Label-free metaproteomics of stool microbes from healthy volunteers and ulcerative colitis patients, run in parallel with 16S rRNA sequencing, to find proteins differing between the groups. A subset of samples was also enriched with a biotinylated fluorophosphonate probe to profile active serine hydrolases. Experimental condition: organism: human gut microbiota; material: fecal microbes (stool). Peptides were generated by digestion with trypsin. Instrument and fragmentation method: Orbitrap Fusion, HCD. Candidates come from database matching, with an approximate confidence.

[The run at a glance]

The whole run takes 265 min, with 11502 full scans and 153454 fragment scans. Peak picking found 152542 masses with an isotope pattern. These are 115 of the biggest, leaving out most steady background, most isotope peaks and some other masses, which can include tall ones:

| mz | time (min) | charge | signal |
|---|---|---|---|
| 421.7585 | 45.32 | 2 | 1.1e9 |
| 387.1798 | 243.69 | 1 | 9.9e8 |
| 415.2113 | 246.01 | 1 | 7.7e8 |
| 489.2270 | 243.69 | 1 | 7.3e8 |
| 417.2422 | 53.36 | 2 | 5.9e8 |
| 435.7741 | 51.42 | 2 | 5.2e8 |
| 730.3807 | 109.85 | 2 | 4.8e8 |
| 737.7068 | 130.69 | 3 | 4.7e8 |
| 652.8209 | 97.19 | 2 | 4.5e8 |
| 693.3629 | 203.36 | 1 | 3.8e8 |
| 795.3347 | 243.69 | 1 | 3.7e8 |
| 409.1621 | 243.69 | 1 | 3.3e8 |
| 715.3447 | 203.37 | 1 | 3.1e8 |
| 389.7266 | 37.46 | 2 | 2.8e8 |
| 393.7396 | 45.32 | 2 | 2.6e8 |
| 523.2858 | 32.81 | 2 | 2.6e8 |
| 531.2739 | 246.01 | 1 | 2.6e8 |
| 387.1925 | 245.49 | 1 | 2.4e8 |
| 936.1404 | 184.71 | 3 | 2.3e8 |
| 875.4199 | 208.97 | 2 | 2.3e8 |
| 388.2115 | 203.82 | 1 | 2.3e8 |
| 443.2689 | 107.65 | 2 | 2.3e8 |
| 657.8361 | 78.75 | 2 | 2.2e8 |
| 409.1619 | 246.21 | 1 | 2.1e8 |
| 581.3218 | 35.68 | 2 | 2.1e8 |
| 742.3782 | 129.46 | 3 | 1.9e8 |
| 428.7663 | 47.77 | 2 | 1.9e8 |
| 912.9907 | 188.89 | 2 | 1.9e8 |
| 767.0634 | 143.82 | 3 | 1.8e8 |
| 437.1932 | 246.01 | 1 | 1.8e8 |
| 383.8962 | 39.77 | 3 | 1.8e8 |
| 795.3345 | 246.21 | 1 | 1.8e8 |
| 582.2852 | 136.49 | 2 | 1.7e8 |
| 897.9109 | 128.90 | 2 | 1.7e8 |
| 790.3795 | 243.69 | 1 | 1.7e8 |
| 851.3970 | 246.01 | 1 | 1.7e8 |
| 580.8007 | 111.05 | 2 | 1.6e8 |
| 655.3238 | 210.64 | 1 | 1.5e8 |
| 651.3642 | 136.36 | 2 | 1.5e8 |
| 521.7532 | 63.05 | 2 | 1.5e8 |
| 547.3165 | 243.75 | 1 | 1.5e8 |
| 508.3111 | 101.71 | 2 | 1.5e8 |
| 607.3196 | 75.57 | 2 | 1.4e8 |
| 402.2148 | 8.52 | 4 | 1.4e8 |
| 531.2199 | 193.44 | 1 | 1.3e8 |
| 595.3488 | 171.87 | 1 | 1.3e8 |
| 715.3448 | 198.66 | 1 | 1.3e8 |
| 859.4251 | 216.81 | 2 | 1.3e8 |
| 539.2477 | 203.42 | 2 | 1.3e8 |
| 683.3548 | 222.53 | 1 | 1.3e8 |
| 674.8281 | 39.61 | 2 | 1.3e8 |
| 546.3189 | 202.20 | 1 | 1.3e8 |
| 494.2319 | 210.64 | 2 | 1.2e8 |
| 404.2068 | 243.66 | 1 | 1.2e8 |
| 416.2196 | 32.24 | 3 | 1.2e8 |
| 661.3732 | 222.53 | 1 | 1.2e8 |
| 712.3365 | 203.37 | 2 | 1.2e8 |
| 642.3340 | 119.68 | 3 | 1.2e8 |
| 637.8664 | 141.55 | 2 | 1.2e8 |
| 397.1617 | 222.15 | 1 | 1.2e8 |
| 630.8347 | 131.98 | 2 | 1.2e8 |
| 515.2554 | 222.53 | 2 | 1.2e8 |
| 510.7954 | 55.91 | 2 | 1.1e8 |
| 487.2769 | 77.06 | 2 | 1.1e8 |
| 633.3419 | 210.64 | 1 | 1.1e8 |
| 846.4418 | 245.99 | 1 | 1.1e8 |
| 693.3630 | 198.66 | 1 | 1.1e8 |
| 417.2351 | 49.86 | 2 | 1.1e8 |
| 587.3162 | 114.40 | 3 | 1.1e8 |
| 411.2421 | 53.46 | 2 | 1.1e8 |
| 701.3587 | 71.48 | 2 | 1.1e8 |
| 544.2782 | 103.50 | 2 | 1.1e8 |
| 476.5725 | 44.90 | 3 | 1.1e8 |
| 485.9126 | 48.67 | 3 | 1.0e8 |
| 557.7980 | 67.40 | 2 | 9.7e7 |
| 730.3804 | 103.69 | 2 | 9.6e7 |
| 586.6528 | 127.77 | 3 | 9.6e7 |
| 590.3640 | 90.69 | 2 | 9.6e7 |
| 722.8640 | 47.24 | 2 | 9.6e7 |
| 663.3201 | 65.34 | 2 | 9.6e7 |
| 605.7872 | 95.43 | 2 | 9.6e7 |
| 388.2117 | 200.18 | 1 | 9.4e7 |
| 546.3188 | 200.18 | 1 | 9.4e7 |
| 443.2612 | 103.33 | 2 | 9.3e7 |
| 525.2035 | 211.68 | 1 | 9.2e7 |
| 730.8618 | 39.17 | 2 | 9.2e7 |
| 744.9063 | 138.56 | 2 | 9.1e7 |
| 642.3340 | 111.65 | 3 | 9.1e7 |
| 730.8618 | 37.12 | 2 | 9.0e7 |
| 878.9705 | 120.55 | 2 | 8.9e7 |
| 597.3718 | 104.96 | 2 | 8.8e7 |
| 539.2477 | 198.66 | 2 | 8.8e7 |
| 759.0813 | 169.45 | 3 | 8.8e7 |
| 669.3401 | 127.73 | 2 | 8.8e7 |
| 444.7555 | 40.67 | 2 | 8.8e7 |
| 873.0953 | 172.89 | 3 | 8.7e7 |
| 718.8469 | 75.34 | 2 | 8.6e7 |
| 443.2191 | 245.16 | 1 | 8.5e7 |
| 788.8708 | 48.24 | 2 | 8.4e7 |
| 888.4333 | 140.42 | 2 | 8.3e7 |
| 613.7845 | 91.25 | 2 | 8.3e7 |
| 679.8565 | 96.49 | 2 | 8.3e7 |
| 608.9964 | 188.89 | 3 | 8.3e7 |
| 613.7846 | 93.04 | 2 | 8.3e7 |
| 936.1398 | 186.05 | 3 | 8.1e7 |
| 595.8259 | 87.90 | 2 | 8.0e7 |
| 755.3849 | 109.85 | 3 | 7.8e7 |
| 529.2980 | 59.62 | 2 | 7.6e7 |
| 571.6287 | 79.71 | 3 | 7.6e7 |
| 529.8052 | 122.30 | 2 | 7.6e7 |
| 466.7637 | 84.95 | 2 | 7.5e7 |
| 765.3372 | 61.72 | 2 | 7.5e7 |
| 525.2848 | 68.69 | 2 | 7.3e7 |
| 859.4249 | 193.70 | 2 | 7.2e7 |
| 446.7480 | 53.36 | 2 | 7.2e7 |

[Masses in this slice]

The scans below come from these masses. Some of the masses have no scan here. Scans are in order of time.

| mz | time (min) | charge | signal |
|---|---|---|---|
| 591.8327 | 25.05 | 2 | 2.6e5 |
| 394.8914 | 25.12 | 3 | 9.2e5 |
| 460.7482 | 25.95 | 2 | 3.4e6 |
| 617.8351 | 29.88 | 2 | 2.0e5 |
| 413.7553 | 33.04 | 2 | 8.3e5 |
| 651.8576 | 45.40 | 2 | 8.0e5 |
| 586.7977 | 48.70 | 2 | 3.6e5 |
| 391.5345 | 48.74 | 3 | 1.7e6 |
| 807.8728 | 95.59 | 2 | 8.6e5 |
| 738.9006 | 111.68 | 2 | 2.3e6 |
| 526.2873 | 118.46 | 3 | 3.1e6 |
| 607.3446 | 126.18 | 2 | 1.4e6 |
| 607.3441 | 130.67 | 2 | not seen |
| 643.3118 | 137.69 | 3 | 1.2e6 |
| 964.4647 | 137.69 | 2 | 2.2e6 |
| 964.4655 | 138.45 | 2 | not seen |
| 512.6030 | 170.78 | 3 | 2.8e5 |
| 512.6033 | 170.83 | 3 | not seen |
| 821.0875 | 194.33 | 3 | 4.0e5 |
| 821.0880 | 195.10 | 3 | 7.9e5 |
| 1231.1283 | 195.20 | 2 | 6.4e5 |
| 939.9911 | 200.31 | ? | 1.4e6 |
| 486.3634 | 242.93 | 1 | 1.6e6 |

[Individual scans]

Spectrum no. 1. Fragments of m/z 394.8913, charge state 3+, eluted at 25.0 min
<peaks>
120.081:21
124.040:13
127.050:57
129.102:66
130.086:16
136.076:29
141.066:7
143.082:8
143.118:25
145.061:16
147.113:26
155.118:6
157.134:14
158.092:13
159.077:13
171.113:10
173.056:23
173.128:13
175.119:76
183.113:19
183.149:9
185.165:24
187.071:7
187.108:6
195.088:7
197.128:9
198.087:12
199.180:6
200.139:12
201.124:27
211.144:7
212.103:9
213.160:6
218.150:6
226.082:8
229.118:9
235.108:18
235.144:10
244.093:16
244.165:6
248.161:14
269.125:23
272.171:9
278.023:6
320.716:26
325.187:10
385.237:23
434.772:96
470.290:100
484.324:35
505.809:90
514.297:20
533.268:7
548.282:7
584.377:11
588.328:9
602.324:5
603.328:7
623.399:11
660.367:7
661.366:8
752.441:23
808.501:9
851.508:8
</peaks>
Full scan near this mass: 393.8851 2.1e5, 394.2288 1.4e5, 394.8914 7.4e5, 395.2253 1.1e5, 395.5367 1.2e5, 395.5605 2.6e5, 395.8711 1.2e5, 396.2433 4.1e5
Assignment: GDAAVERPLVR, 99%
Ion assignments: y1 at 175.119, y4 at 484.324, y5++ at 320.716, y6++ at 385.237, y7++ at 434.772, y8++ at 470.290, y9++ at 505.809, b2 at 173.056, b3 at 244.093, y1-NH3 at 158.092, y5-NH3 at 623.399, y6-NH3 at 752.441, y7-NH3 at 851.508, b3-H2O at 226.082, a2 at 145.061, int AA at 143.082, int AV-CO at 143.118, int DA-CO at 159.077, int AV at 171.113, int PL-CO at 183.149, int LV-CO at 185.165, int DA at 187.071, int VE-CO at 201.124, int PL at 211.144, int LV at 213.160, int VE at 229.118

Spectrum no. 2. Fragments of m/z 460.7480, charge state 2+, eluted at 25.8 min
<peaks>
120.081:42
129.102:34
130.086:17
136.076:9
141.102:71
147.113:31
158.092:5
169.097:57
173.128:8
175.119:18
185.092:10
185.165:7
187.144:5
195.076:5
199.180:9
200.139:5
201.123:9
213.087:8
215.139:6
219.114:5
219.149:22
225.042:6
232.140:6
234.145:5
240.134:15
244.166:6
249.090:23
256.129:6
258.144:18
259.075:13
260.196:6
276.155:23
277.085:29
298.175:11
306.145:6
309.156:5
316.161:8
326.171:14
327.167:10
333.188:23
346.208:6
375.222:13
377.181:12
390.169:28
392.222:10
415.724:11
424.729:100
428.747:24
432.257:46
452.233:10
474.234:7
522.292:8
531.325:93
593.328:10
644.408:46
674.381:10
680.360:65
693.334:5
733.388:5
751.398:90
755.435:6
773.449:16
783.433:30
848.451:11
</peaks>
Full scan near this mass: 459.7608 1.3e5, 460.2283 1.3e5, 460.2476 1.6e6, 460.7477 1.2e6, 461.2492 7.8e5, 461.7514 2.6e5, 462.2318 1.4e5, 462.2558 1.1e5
Assignment: M(ox)EIVVTGR, 99%
Ion assignments: y1 at 175.119, y2 at 232.140, y3 at 333.188, y4 at 432.257, y5 at 531.325, y6 at 644.408, y7 at 773.449, b2 at 277.085, b3 at 390.169, y1-NH3 at 158.092, y3-NH3 at 316.161, y7-H2O at 755.435, b2-CH4SO at 213.087, b2-H2O at 259.075, b3-CH4SO at 326.171, a2 at 249.090, parent-CH4SO++ at 428.747, parent-NH3++ at 452.233, int VTG-H2O at 240.134, int VTG at 258.144

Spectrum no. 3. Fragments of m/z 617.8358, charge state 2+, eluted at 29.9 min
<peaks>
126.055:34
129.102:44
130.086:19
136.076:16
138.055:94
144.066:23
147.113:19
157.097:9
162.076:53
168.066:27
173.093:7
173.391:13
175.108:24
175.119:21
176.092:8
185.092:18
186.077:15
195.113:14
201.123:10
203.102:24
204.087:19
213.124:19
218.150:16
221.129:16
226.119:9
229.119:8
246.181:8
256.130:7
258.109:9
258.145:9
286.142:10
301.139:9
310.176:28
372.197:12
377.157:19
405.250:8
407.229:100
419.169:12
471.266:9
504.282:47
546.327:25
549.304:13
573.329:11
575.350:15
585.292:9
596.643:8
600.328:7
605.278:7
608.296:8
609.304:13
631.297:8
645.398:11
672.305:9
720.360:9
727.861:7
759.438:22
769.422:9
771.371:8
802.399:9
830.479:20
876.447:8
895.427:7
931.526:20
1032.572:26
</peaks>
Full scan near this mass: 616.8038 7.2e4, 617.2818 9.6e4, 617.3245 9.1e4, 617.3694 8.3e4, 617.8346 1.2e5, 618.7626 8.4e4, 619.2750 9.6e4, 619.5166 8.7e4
Assignment: TTTTANVGTGLAK, 99%
Ion assignments: y1 at 147.113, y2 at 218.150, y6 at 546.327, y7 at 645.398, y8 at 759.438, y9 at 830.479, y10 at 931.526, y11 at 1032.572, b2 at 203.102, y1-H2O at 129.102, y1-NH3 at 130.086, y2-NH3 at 201.123, y9-NH3++ at 407.229, b2-H2O at 185.092, b3-H2O at 286.142, a2 at 175.108, int VGT at 258.145

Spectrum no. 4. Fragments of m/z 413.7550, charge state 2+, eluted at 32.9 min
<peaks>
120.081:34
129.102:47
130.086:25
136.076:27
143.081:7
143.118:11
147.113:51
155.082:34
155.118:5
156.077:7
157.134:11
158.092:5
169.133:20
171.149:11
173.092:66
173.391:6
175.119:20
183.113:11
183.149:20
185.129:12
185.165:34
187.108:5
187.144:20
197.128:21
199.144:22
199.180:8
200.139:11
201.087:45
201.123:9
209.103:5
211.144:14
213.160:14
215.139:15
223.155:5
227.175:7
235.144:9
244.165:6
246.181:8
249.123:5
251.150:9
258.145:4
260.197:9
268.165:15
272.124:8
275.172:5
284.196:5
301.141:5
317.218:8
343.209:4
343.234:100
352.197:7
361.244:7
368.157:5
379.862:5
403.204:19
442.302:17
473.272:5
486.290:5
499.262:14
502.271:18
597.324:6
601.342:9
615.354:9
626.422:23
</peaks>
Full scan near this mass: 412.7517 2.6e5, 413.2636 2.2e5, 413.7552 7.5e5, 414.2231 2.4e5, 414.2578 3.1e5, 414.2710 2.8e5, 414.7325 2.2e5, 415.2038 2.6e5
Assignment: AEALVPVK, 99%
Ion assignments: y1 at 147.113, y2 at 246.181, y3 at 343.234, y4 at 442.302, y6 at 626.422, b2 at 201.087, b3 at 272.124, y1-H2O at 129.102, y1-NH3 at 130.086, a2 at 173.092, int ALV at 284.196

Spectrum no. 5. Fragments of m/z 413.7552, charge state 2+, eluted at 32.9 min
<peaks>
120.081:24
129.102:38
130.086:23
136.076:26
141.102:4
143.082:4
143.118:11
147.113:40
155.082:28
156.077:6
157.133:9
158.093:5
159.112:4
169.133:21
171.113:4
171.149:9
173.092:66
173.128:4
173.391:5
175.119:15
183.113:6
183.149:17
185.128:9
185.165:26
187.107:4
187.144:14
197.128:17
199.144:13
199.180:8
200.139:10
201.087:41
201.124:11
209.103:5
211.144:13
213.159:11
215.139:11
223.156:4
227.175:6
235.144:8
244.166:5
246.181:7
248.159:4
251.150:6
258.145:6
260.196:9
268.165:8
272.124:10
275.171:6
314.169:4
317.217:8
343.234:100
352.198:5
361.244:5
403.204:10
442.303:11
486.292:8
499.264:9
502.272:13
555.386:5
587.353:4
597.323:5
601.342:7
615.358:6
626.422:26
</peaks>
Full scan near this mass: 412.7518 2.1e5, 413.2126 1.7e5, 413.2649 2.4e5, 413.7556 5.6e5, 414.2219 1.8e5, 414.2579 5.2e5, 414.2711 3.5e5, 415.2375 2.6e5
The same precursor as scan 4 and at about the same time. Shared peaks include scan 4's b2, b3, y1, y2, y3, y4 and y6.
Assignment: AEALVPVK, 99%
Ion assignments: y1 at 147.113, y2 at 246.181, y3 at 343.234, y4 at 442.303, y5 at 555.386, y6 at 626.422, b2 at 201.087, b3 at 272.124, y1-H2O at 129.102, y1-NH3 at 130.086, a2 at 173.092, int EAL at 314.169

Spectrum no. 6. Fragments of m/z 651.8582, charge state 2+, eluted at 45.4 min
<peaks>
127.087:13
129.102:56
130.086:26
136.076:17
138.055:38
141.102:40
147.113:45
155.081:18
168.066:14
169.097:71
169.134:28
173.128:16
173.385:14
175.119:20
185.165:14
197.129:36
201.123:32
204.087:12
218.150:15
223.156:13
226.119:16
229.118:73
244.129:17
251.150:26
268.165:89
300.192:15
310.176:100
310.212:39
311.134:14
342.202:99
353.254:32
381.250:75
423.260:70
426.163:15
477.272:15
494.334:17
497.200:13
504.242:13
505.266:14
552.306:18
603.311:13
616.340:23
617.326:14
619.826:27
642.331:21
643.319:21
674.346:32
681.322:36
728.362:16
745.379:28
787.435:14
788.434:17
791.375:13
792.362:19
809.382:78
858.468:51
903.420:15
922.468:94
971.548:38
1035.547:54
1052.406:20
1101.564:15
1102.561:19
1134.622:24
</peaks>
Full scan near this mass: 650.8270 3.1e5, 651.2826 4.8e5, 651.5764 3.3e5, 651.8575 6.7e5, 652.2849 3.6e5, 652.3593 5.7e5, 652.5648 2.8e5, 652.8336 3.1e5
Assignment: APVLIQTSM(ox)GAAK, 99%
Ion assignments: y1 at 147.113, y2 at 218.150, y7 at 681.322, y8 at 809.382, y9 at 922.468, y10 at 1035.547, y11 at 1134.622, y12++ at 616.340, b2 at 169.097, b3 at 268.165, b4 at 381.250, b5 at 494.334, y1-H2O at 129.102, y1-NH3 at 130.086, y2-NH3 at 201.123, y7-CH4SO at 617.326, y8-CH4SO at 745.379, y8-H2O at 791.375, y8-NH3 at 792.362, y9-CH4SO at 858.468, y10-CH4SO at 971.548, a2 at 141.102, a4 at 353.254, int PVL at 310.212

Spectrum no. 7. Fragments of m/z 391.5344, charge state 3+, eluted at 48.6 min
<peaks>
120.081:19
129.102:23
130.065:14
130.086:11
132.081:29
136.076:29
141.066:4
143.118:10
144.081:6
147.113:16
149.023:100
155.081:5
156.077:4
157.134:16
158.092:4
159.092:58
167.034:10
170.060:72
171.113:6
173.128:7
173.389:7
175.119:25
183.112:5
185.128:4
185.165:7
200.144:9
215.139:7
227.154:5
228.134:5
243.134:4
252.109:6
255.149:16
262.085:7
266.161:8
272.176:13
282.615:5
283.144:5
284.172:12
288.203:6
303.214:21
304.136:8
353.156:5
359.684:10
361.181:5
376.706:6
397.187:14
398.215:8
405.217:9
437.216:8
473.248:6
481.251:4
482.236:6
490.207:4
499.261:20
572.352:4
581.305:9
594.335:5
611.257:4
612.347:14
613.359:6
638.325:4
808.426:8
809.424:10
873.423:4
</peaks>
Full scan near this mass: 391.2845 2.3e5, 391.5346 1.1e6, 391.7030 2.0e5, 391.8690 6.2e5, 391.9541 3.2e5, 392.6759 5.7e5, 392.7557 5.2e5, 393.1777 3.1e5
Assignment: WLGGM(ox)LTNHK, 99%
Ion assignments: y1 at 147.113, y2 at 284.172, y3 at 398.215, y4 at 499.261, y5 at 612.347, y8 at 873.423, y8++ at 437.216, y1-H2O at 129.102, y1-NH3 at 130.086, y2-H2O at 266.161, y4-H2O at 481.251, y4-NH3 at 482.236, y5-H2O at 594.335, y8-CH4SO at 809.424, y8-CH4SO++ at 405.217, a2 at 272.176, int LGG at 228.134, int GGM(ox) at 262.085, int TNH at 353.156, Imm-W at 159.092

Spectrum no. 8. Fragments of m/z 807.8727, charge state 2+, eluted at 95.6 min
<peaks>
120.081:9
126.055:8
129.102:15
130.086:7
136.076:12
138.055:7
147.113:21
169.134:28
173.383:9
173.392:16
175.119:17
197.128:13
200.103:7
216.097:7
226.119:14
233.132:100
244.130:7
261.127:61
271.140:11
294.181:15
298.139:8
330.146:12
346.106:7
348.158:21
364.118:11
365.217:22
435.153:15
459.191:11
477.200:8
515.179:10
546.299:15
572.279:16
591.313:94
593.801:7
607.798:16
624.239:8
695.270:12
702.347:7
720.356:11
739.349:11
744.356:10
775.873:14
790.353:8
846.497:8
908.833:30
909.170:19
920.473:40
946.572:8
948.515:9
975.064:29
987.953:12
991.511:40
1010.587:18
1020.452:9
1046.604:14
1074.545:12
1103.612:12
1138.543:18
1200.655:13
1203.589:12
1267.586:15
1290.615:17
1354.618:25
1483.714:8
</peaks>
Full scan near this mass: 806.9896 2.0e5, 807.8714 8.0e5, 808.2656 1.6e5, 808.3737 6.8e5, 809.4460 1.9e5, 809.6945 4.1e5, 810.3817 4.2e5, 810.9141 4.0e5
Assignment: M(ox)LSEM(ox)AISEPEAFK, 99%
Ion assignments: y1 at 147.113, y2 at 294.181, y3 at 365.217, y5 at 591.313, y6 at 720.356, y8 at 920.473, y9 at 991.511, y10 at 1138.543, y11 at 1267.586, y12 at 1354.618, b2 at 261.127, b3 at 348.158, b4 at 477.200, b5 at 624.239, b6 at 695.270, y1-H2O at 129.102, y1-NH3 at 130.086, y6-H2O at 702.347, y10-CH4SO at 1074.545, y11-CH4SO at 1203.589, y12-CH4SO at 1290.615, b2-CH4SO at 197.128, b3-H2O at 330.146, b4-H2O at 459.191, b7-CH4SO at 744.356, b7-H2O at 790.353, a2 at 233.132, parent-CH4SO++ at 775.873, int PEA at 298.139, int SEM(ox)-H2O at 346.106, int SEM(ox) at 364.118, int SEM(ox)A at 435.153, Imm-F at 120.081

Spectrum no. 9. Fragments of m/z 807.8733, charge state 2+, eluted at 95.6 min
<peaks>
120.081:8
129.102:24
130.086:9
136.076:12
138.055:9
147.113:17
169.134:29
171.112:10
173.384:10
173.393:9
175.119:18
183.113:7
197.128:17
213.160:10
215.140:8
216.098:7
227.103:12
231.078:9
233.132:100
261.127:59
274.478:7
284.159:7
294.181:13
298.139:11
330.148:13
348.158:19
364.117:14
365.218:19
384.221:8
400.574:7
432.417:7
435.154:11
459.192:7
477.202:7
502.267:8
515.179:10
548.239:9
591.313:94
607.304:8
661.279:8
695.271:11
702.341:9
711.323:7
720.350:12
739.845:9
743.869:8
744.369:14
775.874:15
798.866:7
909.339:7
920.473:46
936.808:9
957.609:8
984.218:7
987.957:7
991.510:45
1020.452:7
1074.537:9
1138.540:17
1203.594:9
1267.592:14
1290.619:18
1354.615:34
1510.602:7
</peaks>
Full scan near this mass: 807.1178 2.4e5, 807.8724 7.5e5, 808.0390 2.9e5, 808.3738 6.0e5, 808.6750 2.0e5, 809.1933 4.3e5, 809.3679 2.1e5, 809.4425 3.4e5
The same precursor as scan 8 and at about the same time. Shared peaks include scan 8's y3, y5, y6, y8, y9, y10, y11 and y12.
Assignment: M(ox)LSEM(ox)AISEPEAFK, 99%
Ion assignments: y1 at 147.113, y2 at 294.181, y3 at 365.218, y5 at 591.313, y6 at 720.350, y8 at 920.473, y9 at 991.510, y10 at 1138.540, y11 at 1267.592, y12 at 1354.615, b2 at 261.127, b3 at 348.158, b4 at 477.202, b6 at 695.271, y1-H2O at 129.102, y1-NH3 at 130.086, y6-H2O at 702.341, y11-CH4SO at 1203.594, y12-CH4SO at 1290.619, b2-CH4SO at 197.128, b3-CH4SO at 284.159, b3-H2O at 330.148, b4-H2O at 459.192, a2 at 233.132, parent-CH4SO++ at 775.874, parent-H2O++ at 798.866, int EP at 227.103, int PEA at 298.139, int SEM(ox) at 364.117, int SEM(ox)A at 435.154, Imm-F at 120.081

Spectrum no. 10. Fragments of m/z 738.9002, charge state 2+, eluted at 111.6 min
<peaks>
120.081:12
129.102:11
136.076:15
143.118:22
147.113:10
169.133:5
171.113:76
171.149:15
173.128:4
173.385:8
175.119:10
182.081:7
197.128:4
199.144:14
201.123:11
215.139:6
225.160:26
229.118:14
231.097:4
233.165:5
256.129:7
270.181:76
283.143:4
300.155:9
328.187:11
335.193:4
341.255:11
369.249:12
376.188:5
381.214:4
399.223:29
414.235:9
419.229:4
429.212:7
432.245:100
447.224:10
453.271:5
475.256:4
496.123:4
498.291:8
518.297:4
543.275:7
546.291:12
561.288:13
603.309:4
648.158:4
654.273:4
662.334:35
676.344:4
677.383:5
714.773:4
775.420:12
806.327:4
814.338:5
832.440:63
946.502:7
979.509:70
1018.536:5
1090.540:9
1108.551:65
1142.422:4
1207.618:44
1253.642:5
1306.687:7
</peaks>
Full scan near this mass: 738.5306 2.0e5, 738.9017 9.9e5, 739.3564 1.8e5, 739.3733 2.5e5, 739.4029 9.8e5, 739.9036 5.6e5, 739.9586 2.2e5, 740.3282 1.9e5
Assignment: VAVVEFGITEPSTK, 99%
Ion assignments: y1 at 147.113, y3 at 335.193, y4 at 432.245, y5 at 561.288, y6 at 662.334, y7 at 775.420, y8 at 832.440, y9 at 979.509, y10 at 1108.551, y11 at 1207.618, y12 at 1306.687, b2 at 171.113, b3 at 270.181, b4 at 369.249, b5 at 498.291, y1-H2O at 129.102, y4-H2O at 414.235, y5-H2O at 543.275, y10-H2O at 1090.540, a2 at 143.118, a4 at 341.255, int VV-CO at 171.149, int IT-H2O at 197.128, int VV at 199.144, int VE-CO at 201.123, int IT at 215.139, int VE at 229.118, int TE at 231.097, int VVE at 328.187, int VEF at 376.188, int AVVE at 399.223, int FGIT at 419.229, int EFGI at 447.224, int VVEF at 475.256, Imm-F at 120.081

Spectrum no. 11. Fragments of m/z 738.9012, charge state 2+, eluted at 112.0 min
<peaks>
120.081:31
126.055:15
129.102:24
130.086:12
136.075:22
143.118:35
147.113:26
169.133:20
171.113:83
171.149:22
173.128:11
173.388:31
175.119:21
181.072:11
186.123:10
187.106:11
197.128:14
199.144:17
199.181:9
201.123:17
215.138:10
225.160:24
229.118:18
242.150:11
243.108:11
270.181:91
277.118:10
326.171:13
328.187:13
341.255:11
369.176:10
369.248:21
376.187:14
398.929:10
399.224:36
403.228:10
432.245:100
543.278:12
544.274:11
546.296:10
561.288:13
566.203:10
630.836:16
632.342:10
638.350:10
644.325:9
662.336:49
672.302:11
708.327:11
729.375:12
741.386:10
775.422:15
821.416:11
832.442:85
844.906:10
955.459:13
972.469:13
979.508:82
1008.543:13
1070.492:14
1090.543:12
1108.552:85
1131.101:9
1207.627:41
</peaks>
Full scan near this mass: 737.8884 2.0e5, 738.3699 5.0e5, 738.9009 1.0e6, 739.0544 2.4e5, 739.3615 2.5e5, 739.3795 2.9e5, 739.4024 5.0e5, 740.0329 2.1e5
The same precursor as scan 10 and at about the same time. The peaks in common include scan 10's y4, y5, y6, y7, y8, y9, y10 and y11.
Assignment: VAVVEFGITEPSTK, 99%
Ion assignments: y1 at 147.113, y4 at 432.245, y5 at 561.288, y6 at 662.336, y7 at 775.422, y8 at 832.442, y9 at 979.508, y10 at 1108.552, y11 at 1207.627, b2 at 171.113, b3 at 270.181, b4 at 369.248, y1-H2O at 129.102, y1-NH3 at 130.086, y5-H2O at 543.278, y6-H2O at 644.325, y10-H2O at 1090.543, a2 at 143.118, a4 at 341.255, int VV-CO at 171.149, int IT-H2O at 197.128, int VV at 199.144, int VE-CO at 201.123, int IT at 215.138, int VE at 229.118, int EF at 277.118, int VVE at 328.187, int VEF at 376.187, int AVVE at 399.224, Imm-F at 120.081

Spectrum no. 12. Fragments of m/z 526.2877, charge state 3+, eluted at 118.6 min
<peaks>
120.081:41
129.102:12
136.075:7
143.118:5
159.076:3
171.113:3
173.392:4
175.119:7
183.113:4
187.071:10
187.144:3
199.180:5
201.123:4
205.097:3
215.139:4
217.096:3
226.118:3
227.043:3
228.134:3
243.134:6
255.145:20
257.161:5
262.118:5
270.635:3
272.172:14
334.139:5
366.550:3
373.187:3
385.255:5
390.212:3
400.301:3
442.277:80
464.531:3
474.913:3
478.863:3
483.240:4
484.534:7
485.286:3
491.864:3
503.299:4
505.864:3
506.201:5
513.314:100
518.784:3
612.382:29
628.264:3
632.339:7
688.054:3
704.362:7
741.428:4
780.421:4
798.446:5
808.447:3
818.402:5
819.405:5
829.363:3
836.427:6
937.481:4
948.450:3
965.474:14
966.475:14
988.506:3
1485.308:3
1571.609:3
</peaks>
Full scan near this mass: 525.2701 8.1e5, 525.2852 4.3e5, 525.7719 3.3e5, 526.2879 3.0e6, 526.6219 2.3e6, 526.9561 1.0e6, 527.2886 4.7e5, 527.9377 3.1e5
Assignment: none found

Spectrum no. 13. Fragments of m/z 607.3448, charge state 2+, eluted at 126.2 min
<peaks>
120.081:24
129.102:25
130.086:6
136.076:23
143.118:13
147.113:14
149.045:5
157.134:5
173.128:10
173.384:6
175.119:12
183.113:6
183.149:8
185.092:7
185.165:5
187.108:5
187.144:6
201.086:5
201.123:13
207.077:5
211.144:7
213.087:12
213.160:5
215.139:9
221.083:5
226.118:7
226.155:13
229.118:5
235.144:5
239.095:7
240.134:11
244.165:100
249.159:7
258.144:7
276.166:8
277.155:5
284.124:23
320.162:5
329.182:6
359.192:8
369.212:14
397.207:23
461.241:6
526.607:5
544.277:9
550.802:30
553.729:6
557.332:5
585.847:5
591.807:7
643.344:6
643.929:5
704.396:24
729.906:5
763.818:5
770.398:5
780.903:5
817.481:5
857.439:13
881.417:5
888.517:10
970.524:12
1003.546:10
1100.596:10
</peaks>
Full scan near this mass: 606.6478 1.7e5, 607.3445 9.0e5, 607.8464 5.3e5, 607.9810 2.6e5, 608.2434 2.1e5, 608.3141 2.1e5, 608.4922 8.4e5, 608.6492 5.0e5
Assignment: VPEAIFVVDPK, 99%
Ion assignments: y1 at 147.113, y2 at 244.165, y3 at 359.192, y5 at 557.332, y6 at 704.396, y7 at 817.481, y8 at 888.517, b4 at 397.207, b9 at 970.524, y1-H2O at 129.102, y1-NH3 at 130.086, y2-H2O at 226.155, a4 at 369.212, int EAIF at 461.241, Imm-F at 120.081

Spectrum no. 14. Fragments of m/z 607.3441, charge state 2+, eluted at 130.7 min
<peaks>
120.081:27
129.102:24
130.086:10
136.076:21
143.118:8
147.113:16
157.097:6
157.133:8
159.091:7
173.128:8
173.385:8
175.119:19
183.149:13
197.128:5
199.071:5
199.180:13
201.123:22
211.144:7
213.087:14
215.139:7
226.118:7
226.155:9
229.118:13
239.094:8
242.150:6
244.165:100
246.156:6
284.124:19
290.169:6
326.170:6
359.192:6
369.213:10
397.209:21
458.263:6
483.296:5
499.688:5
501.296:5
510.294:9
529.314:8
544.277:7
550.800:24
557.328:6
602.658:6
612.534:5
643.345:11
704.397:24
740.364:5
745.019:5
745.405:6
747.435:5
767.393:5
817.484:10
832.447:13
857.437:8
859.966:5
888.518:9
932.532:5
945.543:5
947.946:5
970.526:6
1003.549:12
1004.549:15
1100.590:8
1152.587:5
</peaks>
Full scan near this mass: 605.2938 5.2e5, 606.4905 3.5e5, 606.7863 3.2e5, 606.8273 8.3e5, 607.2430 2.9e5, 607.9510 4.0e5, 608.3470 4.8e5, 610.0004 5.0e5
Same precursor as scan 13, but 5 min later. Shared peaks include scan 13's b9, y1, y2, y3, y5, y6, y7 and y8.
Assignment: VPEAIFVVDPK, 99%
Ion assignments: y1 at 147.113, y2 at 244.165, y3 at 359.192, y4 at 458.263, y5 at 557.328, y6 at 704.397, y7 at 817.484, y8 at 888.518, b2 at 197.128, b3 at 326.170, b4 at 397.209, b5 at 510.294, b9 at 970.526, y1-H2O at 129.102, y1-NH3 at 130.086, y2-H2O at 226.155, a4 at 369.213, Imm-F at 120.081

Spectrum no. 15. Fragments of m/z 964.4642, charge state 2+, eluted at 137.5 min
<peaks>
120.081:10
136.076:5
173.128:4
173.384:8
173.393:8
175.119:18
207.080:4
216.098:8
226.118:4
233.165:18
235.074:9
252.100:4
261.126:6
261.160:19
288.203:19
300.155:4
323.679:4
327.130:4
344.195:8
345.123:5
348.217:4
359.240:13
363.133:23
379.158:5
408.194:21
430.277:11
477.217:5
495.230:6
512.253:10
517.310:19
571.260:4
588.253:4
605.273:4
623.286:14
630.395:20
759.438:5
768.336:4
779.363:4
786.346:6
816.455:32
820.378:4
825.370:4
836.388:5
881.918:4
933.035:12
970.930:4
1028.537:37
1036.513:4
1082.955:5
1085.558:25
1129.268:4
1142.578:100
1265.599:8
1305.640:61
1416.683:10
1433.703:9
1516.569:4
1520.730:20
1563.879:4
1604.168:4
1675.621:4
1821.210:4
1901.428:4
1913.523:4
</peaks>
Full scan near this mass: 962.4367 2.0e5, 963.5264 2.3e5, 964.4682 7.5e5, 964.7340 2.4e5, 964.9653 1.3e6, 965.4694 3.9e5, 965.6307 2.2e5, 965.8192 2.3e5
Assignment: YLMSQYGGPDGELSAALR, 99%
Ion assignments: y1 at 175.119, y2 at 288.203, y3 at 359.240, y4 at 430.277, y5 at 517.310, y6 at 630.395, y7 at 759.438, y8 at 816.455, y10 at 1028.537, y11 at 1085.558, y12 at 1142.578, y13 at 1305.640, y14 at 1433.703, y15 at 1520.730, b3 at 408.194, b4 at 495.230, b5 at 623.286, b6 at 786.346, y14-NH3 at 1416.683, b4-H2O at 477.217, b5-H2O at 605.273, b6-H2O at 768.336, int SQ at 216.098, int GEL at 300.155, int GGPD at 327.130, int SQY at 379.158, Imm-Y at 136.076

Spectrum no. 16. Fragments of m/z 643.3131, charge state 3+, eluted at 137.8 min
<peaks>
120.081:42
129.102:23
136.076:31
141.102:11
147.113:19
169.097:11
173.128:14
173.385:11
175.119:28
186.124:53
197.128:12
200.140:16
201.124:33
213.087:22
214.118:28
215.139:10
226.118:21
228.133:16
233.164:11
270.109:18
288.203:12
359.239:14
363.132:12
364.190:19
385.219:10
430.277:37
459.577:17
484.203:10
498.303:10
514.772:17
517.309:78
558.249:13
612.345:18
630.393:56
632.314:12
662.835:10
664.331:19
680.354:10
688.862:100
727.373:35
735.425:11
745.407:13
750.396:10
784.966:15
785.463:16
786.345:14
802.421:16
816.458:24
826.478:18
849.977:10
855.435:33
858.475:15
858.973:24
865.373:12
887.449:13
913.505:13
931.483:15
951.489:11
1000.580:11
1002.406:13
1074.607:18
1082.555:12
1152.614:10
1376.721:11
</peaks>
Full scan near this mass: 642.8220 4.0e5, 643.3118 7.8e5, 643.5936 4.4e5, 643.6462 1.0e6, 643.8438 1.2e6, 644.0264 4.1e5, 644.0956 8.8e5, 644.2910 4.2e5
The same neutral mass as scan 15, in a different charge state and at about the same time. Shared peaks include scan 15's b6, y1, y2, y3, y4, y5, y6 and y8.
Assignment: YLMSQYGGPDGELSAALR, 99%
Ion assignments: y1 at 175.119, y2 at 288.203, y3 at 359.239, y4 at 430.277, y5 at 517.309, y6 at 630.393, y8 at 816.458, y9 at 931.483, y10++ at 514.772, b6 at 786.345, int GPD at 270.109, Imm-Y at 136.076

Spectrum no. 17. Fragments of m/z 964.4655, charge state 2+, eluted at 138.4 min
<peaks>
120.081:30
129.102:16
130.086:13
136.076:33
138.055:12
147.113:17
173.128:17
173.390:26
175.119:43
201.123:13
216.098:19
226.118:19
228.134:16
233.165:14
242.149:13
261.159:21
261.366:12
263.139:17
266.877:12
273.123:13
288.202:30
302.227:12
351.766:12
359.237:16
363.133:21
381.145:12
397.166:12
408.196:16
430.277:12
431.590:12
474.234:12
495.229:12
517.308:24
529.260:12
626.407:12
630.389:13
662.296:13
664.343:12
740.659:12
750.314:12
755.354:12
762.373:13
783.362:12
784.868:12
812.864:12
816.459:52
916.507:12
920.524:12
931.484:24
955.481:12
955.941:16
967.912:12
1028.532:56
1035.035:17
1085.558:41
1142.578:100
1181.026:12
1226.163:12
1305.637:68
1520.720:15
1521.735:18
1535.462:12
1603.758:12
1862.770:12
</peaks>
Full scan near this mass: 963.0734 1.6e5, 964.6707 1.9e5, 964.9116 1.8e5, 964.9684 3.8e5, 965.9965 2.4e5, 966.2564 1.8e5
The same neutral mass as scan 16, at another charge. The peaks in common include scan 16's y1, y2, y3, y4, y5, y6, y8 and y9.
Assignment: YLMSQYGGPDGELSAALR, 99%
Ion assignments: y1 at 175.119, y2 at 288.202, y3 at 359.237, y4 at 430.277, y5 at 517.308, y6 at 630.389, y8 at 816.459, y9 at 931.484, y10 at 1028.532, y11 at 1085.558, y12 at 1142.578, y13 at 1305.637, y15 at 1520.720, b3 at 408.196, b4 at 495.229, parent-NH3++ at 955.941, int LS-CO at 173.128, int LS at 201.123, int SQ at 216.098, Imm-Y at 136.076, y15 isotope at 1521.735

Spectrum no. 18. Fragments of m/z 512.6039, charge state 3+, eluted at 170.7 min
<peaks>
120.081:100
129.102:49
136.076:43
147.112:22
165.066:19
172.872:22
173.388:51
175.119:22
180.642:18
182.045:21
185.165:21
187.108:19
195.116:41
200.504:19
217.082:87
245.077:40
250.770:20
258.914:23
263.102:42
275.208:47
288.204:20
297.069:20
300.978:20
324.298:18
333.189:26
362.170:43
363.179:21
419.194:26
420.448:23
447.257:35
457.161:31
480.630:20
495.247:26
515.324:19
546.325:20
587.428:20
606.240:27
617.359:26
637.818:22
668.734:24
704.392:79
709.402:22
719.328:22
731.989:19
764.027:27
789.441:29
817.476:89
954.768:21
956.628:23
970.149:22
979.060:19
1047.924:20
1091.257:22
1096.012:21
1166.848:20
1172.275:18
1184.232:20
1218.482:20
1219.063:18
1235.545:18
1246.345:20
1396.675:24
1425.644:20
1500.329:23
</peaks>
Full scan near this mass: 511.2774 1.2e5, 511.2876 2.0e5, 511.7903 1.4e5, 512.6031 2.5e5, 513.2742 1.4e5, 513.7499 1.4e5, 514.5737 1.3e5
Assignment: DEFDVILSAVGDKK, 99%
Ion assignments: y1 at 147.112, y2 at 275.208, y4 at 447.257, y5 at 546.325, y6 at 617.359, y7 at 704.392, y8 at 817.476, y10++ at 515.324, b2 at 245.077, b5 at 606.240, b6 at 719.328, y1-H2O at 129.102, y3-NH3++ at 187.108, a2 at 217.082, int FDV at 362.170, Imm-F at 120.081

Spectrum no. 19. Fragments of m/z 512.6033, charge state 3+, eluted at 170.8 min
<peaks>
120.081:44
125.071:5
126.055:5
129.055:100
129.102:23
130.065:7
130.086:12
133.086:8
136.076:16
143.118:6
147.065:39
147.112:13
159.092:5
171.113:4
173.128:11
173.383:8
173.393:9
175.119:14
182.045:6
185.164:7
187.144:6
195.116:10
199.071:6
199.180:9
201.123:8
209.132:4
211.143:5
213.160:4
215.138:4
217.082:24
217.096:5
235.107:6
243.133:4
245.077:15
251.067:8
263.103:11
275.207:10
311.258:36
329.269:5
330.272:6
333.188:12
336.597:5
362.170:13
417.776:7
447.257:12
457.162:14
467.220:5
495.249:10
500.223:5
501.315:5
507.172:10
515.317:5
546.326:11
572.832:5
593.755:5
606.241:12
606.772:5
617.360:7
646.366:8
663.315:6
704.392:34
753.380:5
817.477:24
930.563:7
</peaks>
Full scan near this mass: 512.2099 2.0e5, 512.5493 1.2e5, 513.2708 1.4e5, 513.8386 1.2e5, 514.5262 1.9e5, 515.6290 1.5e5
Same precursor as scan 18 and at about the same time. Shared peaks include that scan's y1, y2, y4, y5, y6, y7, y8 and y10++.
Assignment: DEFDVILSAVGDKK, 99%
Ion assignments: y1 at 147.112, y2 at 275.207, y4 at 447.257, y5 at 546.326, y6 at 617.360, y7 at 704.392, y8 at 817.477, y9 at 930.563, y10++ at 515.317, y11++ at 572.832, y12++ at 646.366, b2 at 245.077, b4 at 507.172, b5 at 606.241, y1-H2O at 129.102, y1-NH3 at 130.086, a2 at 217.082, int FDV at 362.170, Imm-F at 120.081

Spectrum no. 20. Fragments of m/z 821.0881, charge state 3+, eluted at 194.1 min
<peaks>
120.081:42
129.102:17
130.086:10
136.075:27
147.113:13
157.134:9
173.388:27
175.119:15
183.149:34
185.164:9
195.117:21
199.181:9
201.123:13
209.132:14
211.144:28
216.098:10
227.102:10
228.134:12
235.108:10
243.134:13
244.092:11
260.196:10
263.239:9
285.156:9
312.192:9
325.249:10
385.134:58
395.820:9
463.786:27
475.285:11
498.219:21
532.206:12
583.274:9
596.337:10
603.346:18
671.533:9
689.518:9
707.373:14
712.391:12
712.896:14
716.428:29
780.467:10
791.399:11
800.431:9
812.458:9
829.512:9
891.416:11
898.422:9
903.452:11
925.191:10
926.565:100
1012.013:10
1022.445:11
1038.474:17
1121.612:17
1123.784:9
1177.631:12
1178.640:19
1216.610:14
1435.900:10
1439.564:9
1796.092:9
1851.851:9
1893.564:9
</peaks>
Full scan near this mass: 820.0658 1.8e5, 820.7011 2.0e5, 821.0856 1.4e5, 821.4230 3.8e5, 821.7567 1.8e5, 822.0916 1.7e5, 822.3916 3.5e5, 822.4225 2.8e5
Assignment: ELLNEYEFPGDDIPIIQGSALK, 90%
Ion assignments: y1 at 147.113, y2 at 260.196, y5 at 475.285, y6 at 603.346, y7 at 716.428, y8 at 829.512, y9 at 926.565, y9++ at 463.786, y14++ at 712.391, b2 at 243.134, b7 at 891.416, b8 at 1038.474, y1-H2O at 129.102, y1-NH3 at 130.086, y4-NH3++ at 201.123, int GSA at 216.098, int PGDD at 385.134, int PGDDI at 498.219, int PIIQGS at 596.337, Imm-F at 120.081, Imm-Y at 136.075, y14++ isotope at 712.896

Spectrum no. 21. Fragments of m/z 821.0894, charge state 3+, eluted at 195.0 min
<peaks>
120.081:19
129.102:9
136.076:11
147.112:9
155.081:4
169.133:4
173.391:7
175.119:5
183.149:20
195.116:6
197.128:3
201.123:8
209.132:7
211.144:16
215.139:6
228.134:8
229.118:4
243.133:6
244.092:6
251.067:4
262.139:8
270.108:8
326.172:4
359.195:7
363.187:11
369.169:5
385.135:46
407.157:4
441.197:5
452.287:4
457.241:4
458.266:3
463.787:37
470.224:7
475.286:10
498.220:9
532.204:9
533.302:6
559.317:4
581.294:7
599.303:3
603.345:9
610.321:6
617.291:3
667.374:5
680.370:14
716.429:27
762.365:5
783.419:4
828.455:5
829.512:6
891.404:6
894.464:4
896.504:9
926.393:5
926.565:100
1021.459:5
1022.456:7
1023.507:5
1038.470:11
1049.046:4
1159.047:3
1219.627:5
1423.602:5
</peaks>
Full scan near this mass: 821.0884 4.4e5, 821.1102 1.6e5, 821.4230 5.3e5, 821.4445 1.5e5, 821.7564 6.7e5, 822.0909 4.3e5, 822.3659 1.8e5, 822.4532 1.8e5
Same precursor as scan 20. Recurring here: scan 20's b8, y1, y5, y6, y7, y8, y9 and y9++.
Assignment: ELLNEYEFPGDDIPIIQGSALK, 99%
Ion assignments: y1 at 147.112, y5 at 475.286, y6 at 603.345, y7 at 716.429, y8 at 829.512, y9 at 926.565, y9++ at 463.787, b2 at 243.133, b5 at 599.303, b6 at 762.365, b7 at 891.404, b8 at 1038.470, y1-H2O at 129.102, y4-NH3++ at 201.123, b5-H2O at 581.294, b8-NH3 at 1021.459, a2 at 215.139, int PG at 155.081, int IP-CO at 183.149, int IP at 211.144, int LN at 228.134, int DI at 229.118, int NE at 244.092, int PGD at 270.108, int DIP at 326.172, int PGDD at 385.135, int NEY at 407.157, int DDIP at 441.197, int PIIQ at 452.287, int PGDDI at 498.220, Imm-F at 120.081, Imm-Y at 136.076

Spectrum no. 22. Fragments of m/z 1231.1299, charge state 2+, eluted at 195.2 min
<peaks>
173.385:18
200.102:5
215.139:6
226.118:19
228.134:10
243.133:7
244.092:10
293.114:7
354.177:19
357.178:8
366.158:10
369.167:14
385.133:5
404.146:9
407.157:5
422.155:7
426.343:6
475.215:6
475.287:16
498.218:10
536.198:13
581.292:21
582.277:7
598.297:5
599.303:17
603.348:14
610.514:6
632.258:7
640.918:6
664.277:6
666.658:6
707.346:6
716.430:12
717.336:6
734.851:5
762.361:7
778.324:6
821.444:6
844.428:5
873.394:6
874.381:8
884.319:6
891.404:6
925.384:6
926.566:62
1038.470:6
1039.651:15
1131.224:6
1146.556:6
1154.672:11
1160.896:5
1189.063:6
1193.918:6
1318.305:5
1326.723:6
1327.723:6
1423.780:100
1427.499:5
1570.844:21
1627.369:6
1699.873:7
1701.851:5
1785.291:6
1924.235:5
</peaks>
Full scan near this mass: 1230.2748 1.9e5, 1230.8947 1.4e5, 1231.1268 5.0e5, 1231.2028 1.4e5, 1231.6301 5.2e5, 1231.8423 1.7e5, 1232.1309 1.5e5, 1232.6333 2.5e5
Same neutral mass as scan 21, in a different charge state and at about the same time. Recurring here: scan 21's b5, b6, b7, b8, y5, y6, y7 and y9.
Assignment: ELLNEYEFPGDDIPIIQGSALK, 99%
Ion assignments: y5 at 475.287, y6 at 603.348, y7 at 716.430, y9 at 926.566, y10 at 1039.651, y11 at 1154.672, y13 at 1326.723, y14 at 1423.780, y15 at 1570.844, y16 at 1699.873, b2 at 243.133, b5 at 599.303, b6 at 762.361, b7 at 891.404, b8 at 1038.470, b5-H2O at 581.292, b5-NH3 at 582.277, b7-H2O at 873.394, b7-NH3 at 874.381, a2 at 215.139, int LN at 228.134, int NE at 244.092, int EY at 293.114, int LNE at 357.178, int PGDD at 385.133, int EYE-H2O at 404.146, int NEY at 407.157, int EYE at 422.155, int PGDDI at 498.218, int NEYE at 536.198, y13 isotope at 1327.723

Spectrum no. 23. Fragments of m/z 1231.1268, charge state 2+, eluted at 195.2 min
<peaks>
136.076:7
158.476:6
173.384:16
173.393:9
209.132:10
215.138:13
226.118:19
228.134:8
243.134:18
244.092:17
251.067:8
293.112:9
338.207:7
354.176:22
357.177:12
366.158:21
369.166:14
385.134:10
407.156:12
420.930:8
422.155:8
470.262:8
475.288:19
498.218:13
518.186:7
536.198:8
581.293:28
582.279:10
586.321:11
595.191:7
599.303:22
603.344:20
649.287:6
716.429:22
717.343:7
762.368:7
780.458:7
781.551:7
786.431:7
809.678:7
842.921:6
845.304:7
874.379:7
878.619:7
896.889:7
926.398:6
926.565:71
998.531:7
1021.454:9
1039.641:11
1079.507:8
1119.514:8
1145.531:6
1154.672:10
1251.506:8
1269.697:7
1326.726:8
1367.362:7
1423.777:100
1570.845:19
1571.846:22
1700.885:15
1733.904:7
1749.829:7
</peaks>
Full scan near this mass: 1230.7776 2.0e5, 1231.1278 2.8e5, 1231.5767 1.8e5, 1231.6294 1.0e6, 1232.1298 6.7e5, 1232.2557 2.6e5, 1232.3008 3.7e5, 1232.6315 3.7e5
Same neutral mass as scan 20, at another charge. Recurring here: scan 20's b2, y5, y6, y7 and y9.
Assignment: ELLNEYEFPGDDIPIIQGSALK, 99%
Ion assignments: y5 at 475.288, y6 at 603.344, y7 at 716.429, y9 at 926.565, y10 at 1039.641, y11 at 1154.672, y12 at 1269.697, y13 at 1326.726, y14 at 1423.777, y15 at 1570.845, b2 at 243.134, b4 at 470.262, b5 at 599.303, b6 at 762.368, y6-NH3 at 586.321, b3-H2O at 338.207, b5-H2O at 581.293, b5-NH3 at 582.279, b7-NH3 at 874.379, b8-NH3 at 1021.454, a2 at 215.138, int LN at 228.134, int NE at 244.092, int EY at 293.112, int LNE at 357.177, int PGDD at 385.134, int NEY at 407.156, int EYE at 422.155, int PGDDI at 498.218, int NEYE at 536.198, Imm-Y at 136.076, y15 isotope at 1571.846

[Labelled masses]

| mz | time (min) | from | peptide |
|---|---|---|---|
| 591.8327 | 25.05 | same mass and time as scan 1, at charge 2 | GDAAVERPLVR |
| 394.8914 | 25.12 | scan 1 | GDAAVERPLVR |
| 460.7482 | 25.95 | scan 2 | M(ox)EIVVTGR |
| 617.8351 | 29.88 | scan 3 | TTTTANVGTGLAK |
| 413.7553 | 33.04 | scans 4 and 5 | AEALVPVK |
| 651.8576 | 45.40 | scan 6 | APVLIQTSM(ox)GAAK |
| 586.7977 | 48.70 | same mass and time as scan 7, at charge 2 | WLGGM(ox)LTNHK |
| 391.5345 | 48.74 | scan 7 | WLGGM(ox)LTNHK |
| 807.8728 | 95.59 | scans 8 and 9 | M(ox)LSEM(ox)AISEPEAFK |
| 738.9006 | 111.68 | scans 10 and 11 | VAVVEFGITEPSTK |
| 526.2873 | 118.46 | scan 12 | unknown |
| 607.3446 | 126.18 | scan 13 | VPEAIFVVDPK |
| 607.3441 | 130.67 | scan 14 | VPEAIFVVDPK |
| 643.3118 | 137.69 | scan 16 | YLMSQYGGPDGELSAALR |
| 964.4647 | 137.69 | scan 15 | YLMSQYGGPDGELSAALR |
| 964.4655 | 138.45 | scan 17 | YLMSQYGGPDGELSAALR |
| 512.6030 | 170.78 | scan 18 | DEFDVILSAVGDKK |
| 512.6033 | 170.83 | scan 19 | DEFDVILSAVGDKK |
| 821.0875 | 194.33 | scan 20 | ELLNEYEFPGDDIPIIQGSALK |
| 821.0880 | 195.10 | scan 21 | ELLNEYEFPGDDIPIIQGSALK |
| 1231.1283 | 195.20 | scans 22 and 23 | ELLNEYEFPGDDIPIIQGSALK |
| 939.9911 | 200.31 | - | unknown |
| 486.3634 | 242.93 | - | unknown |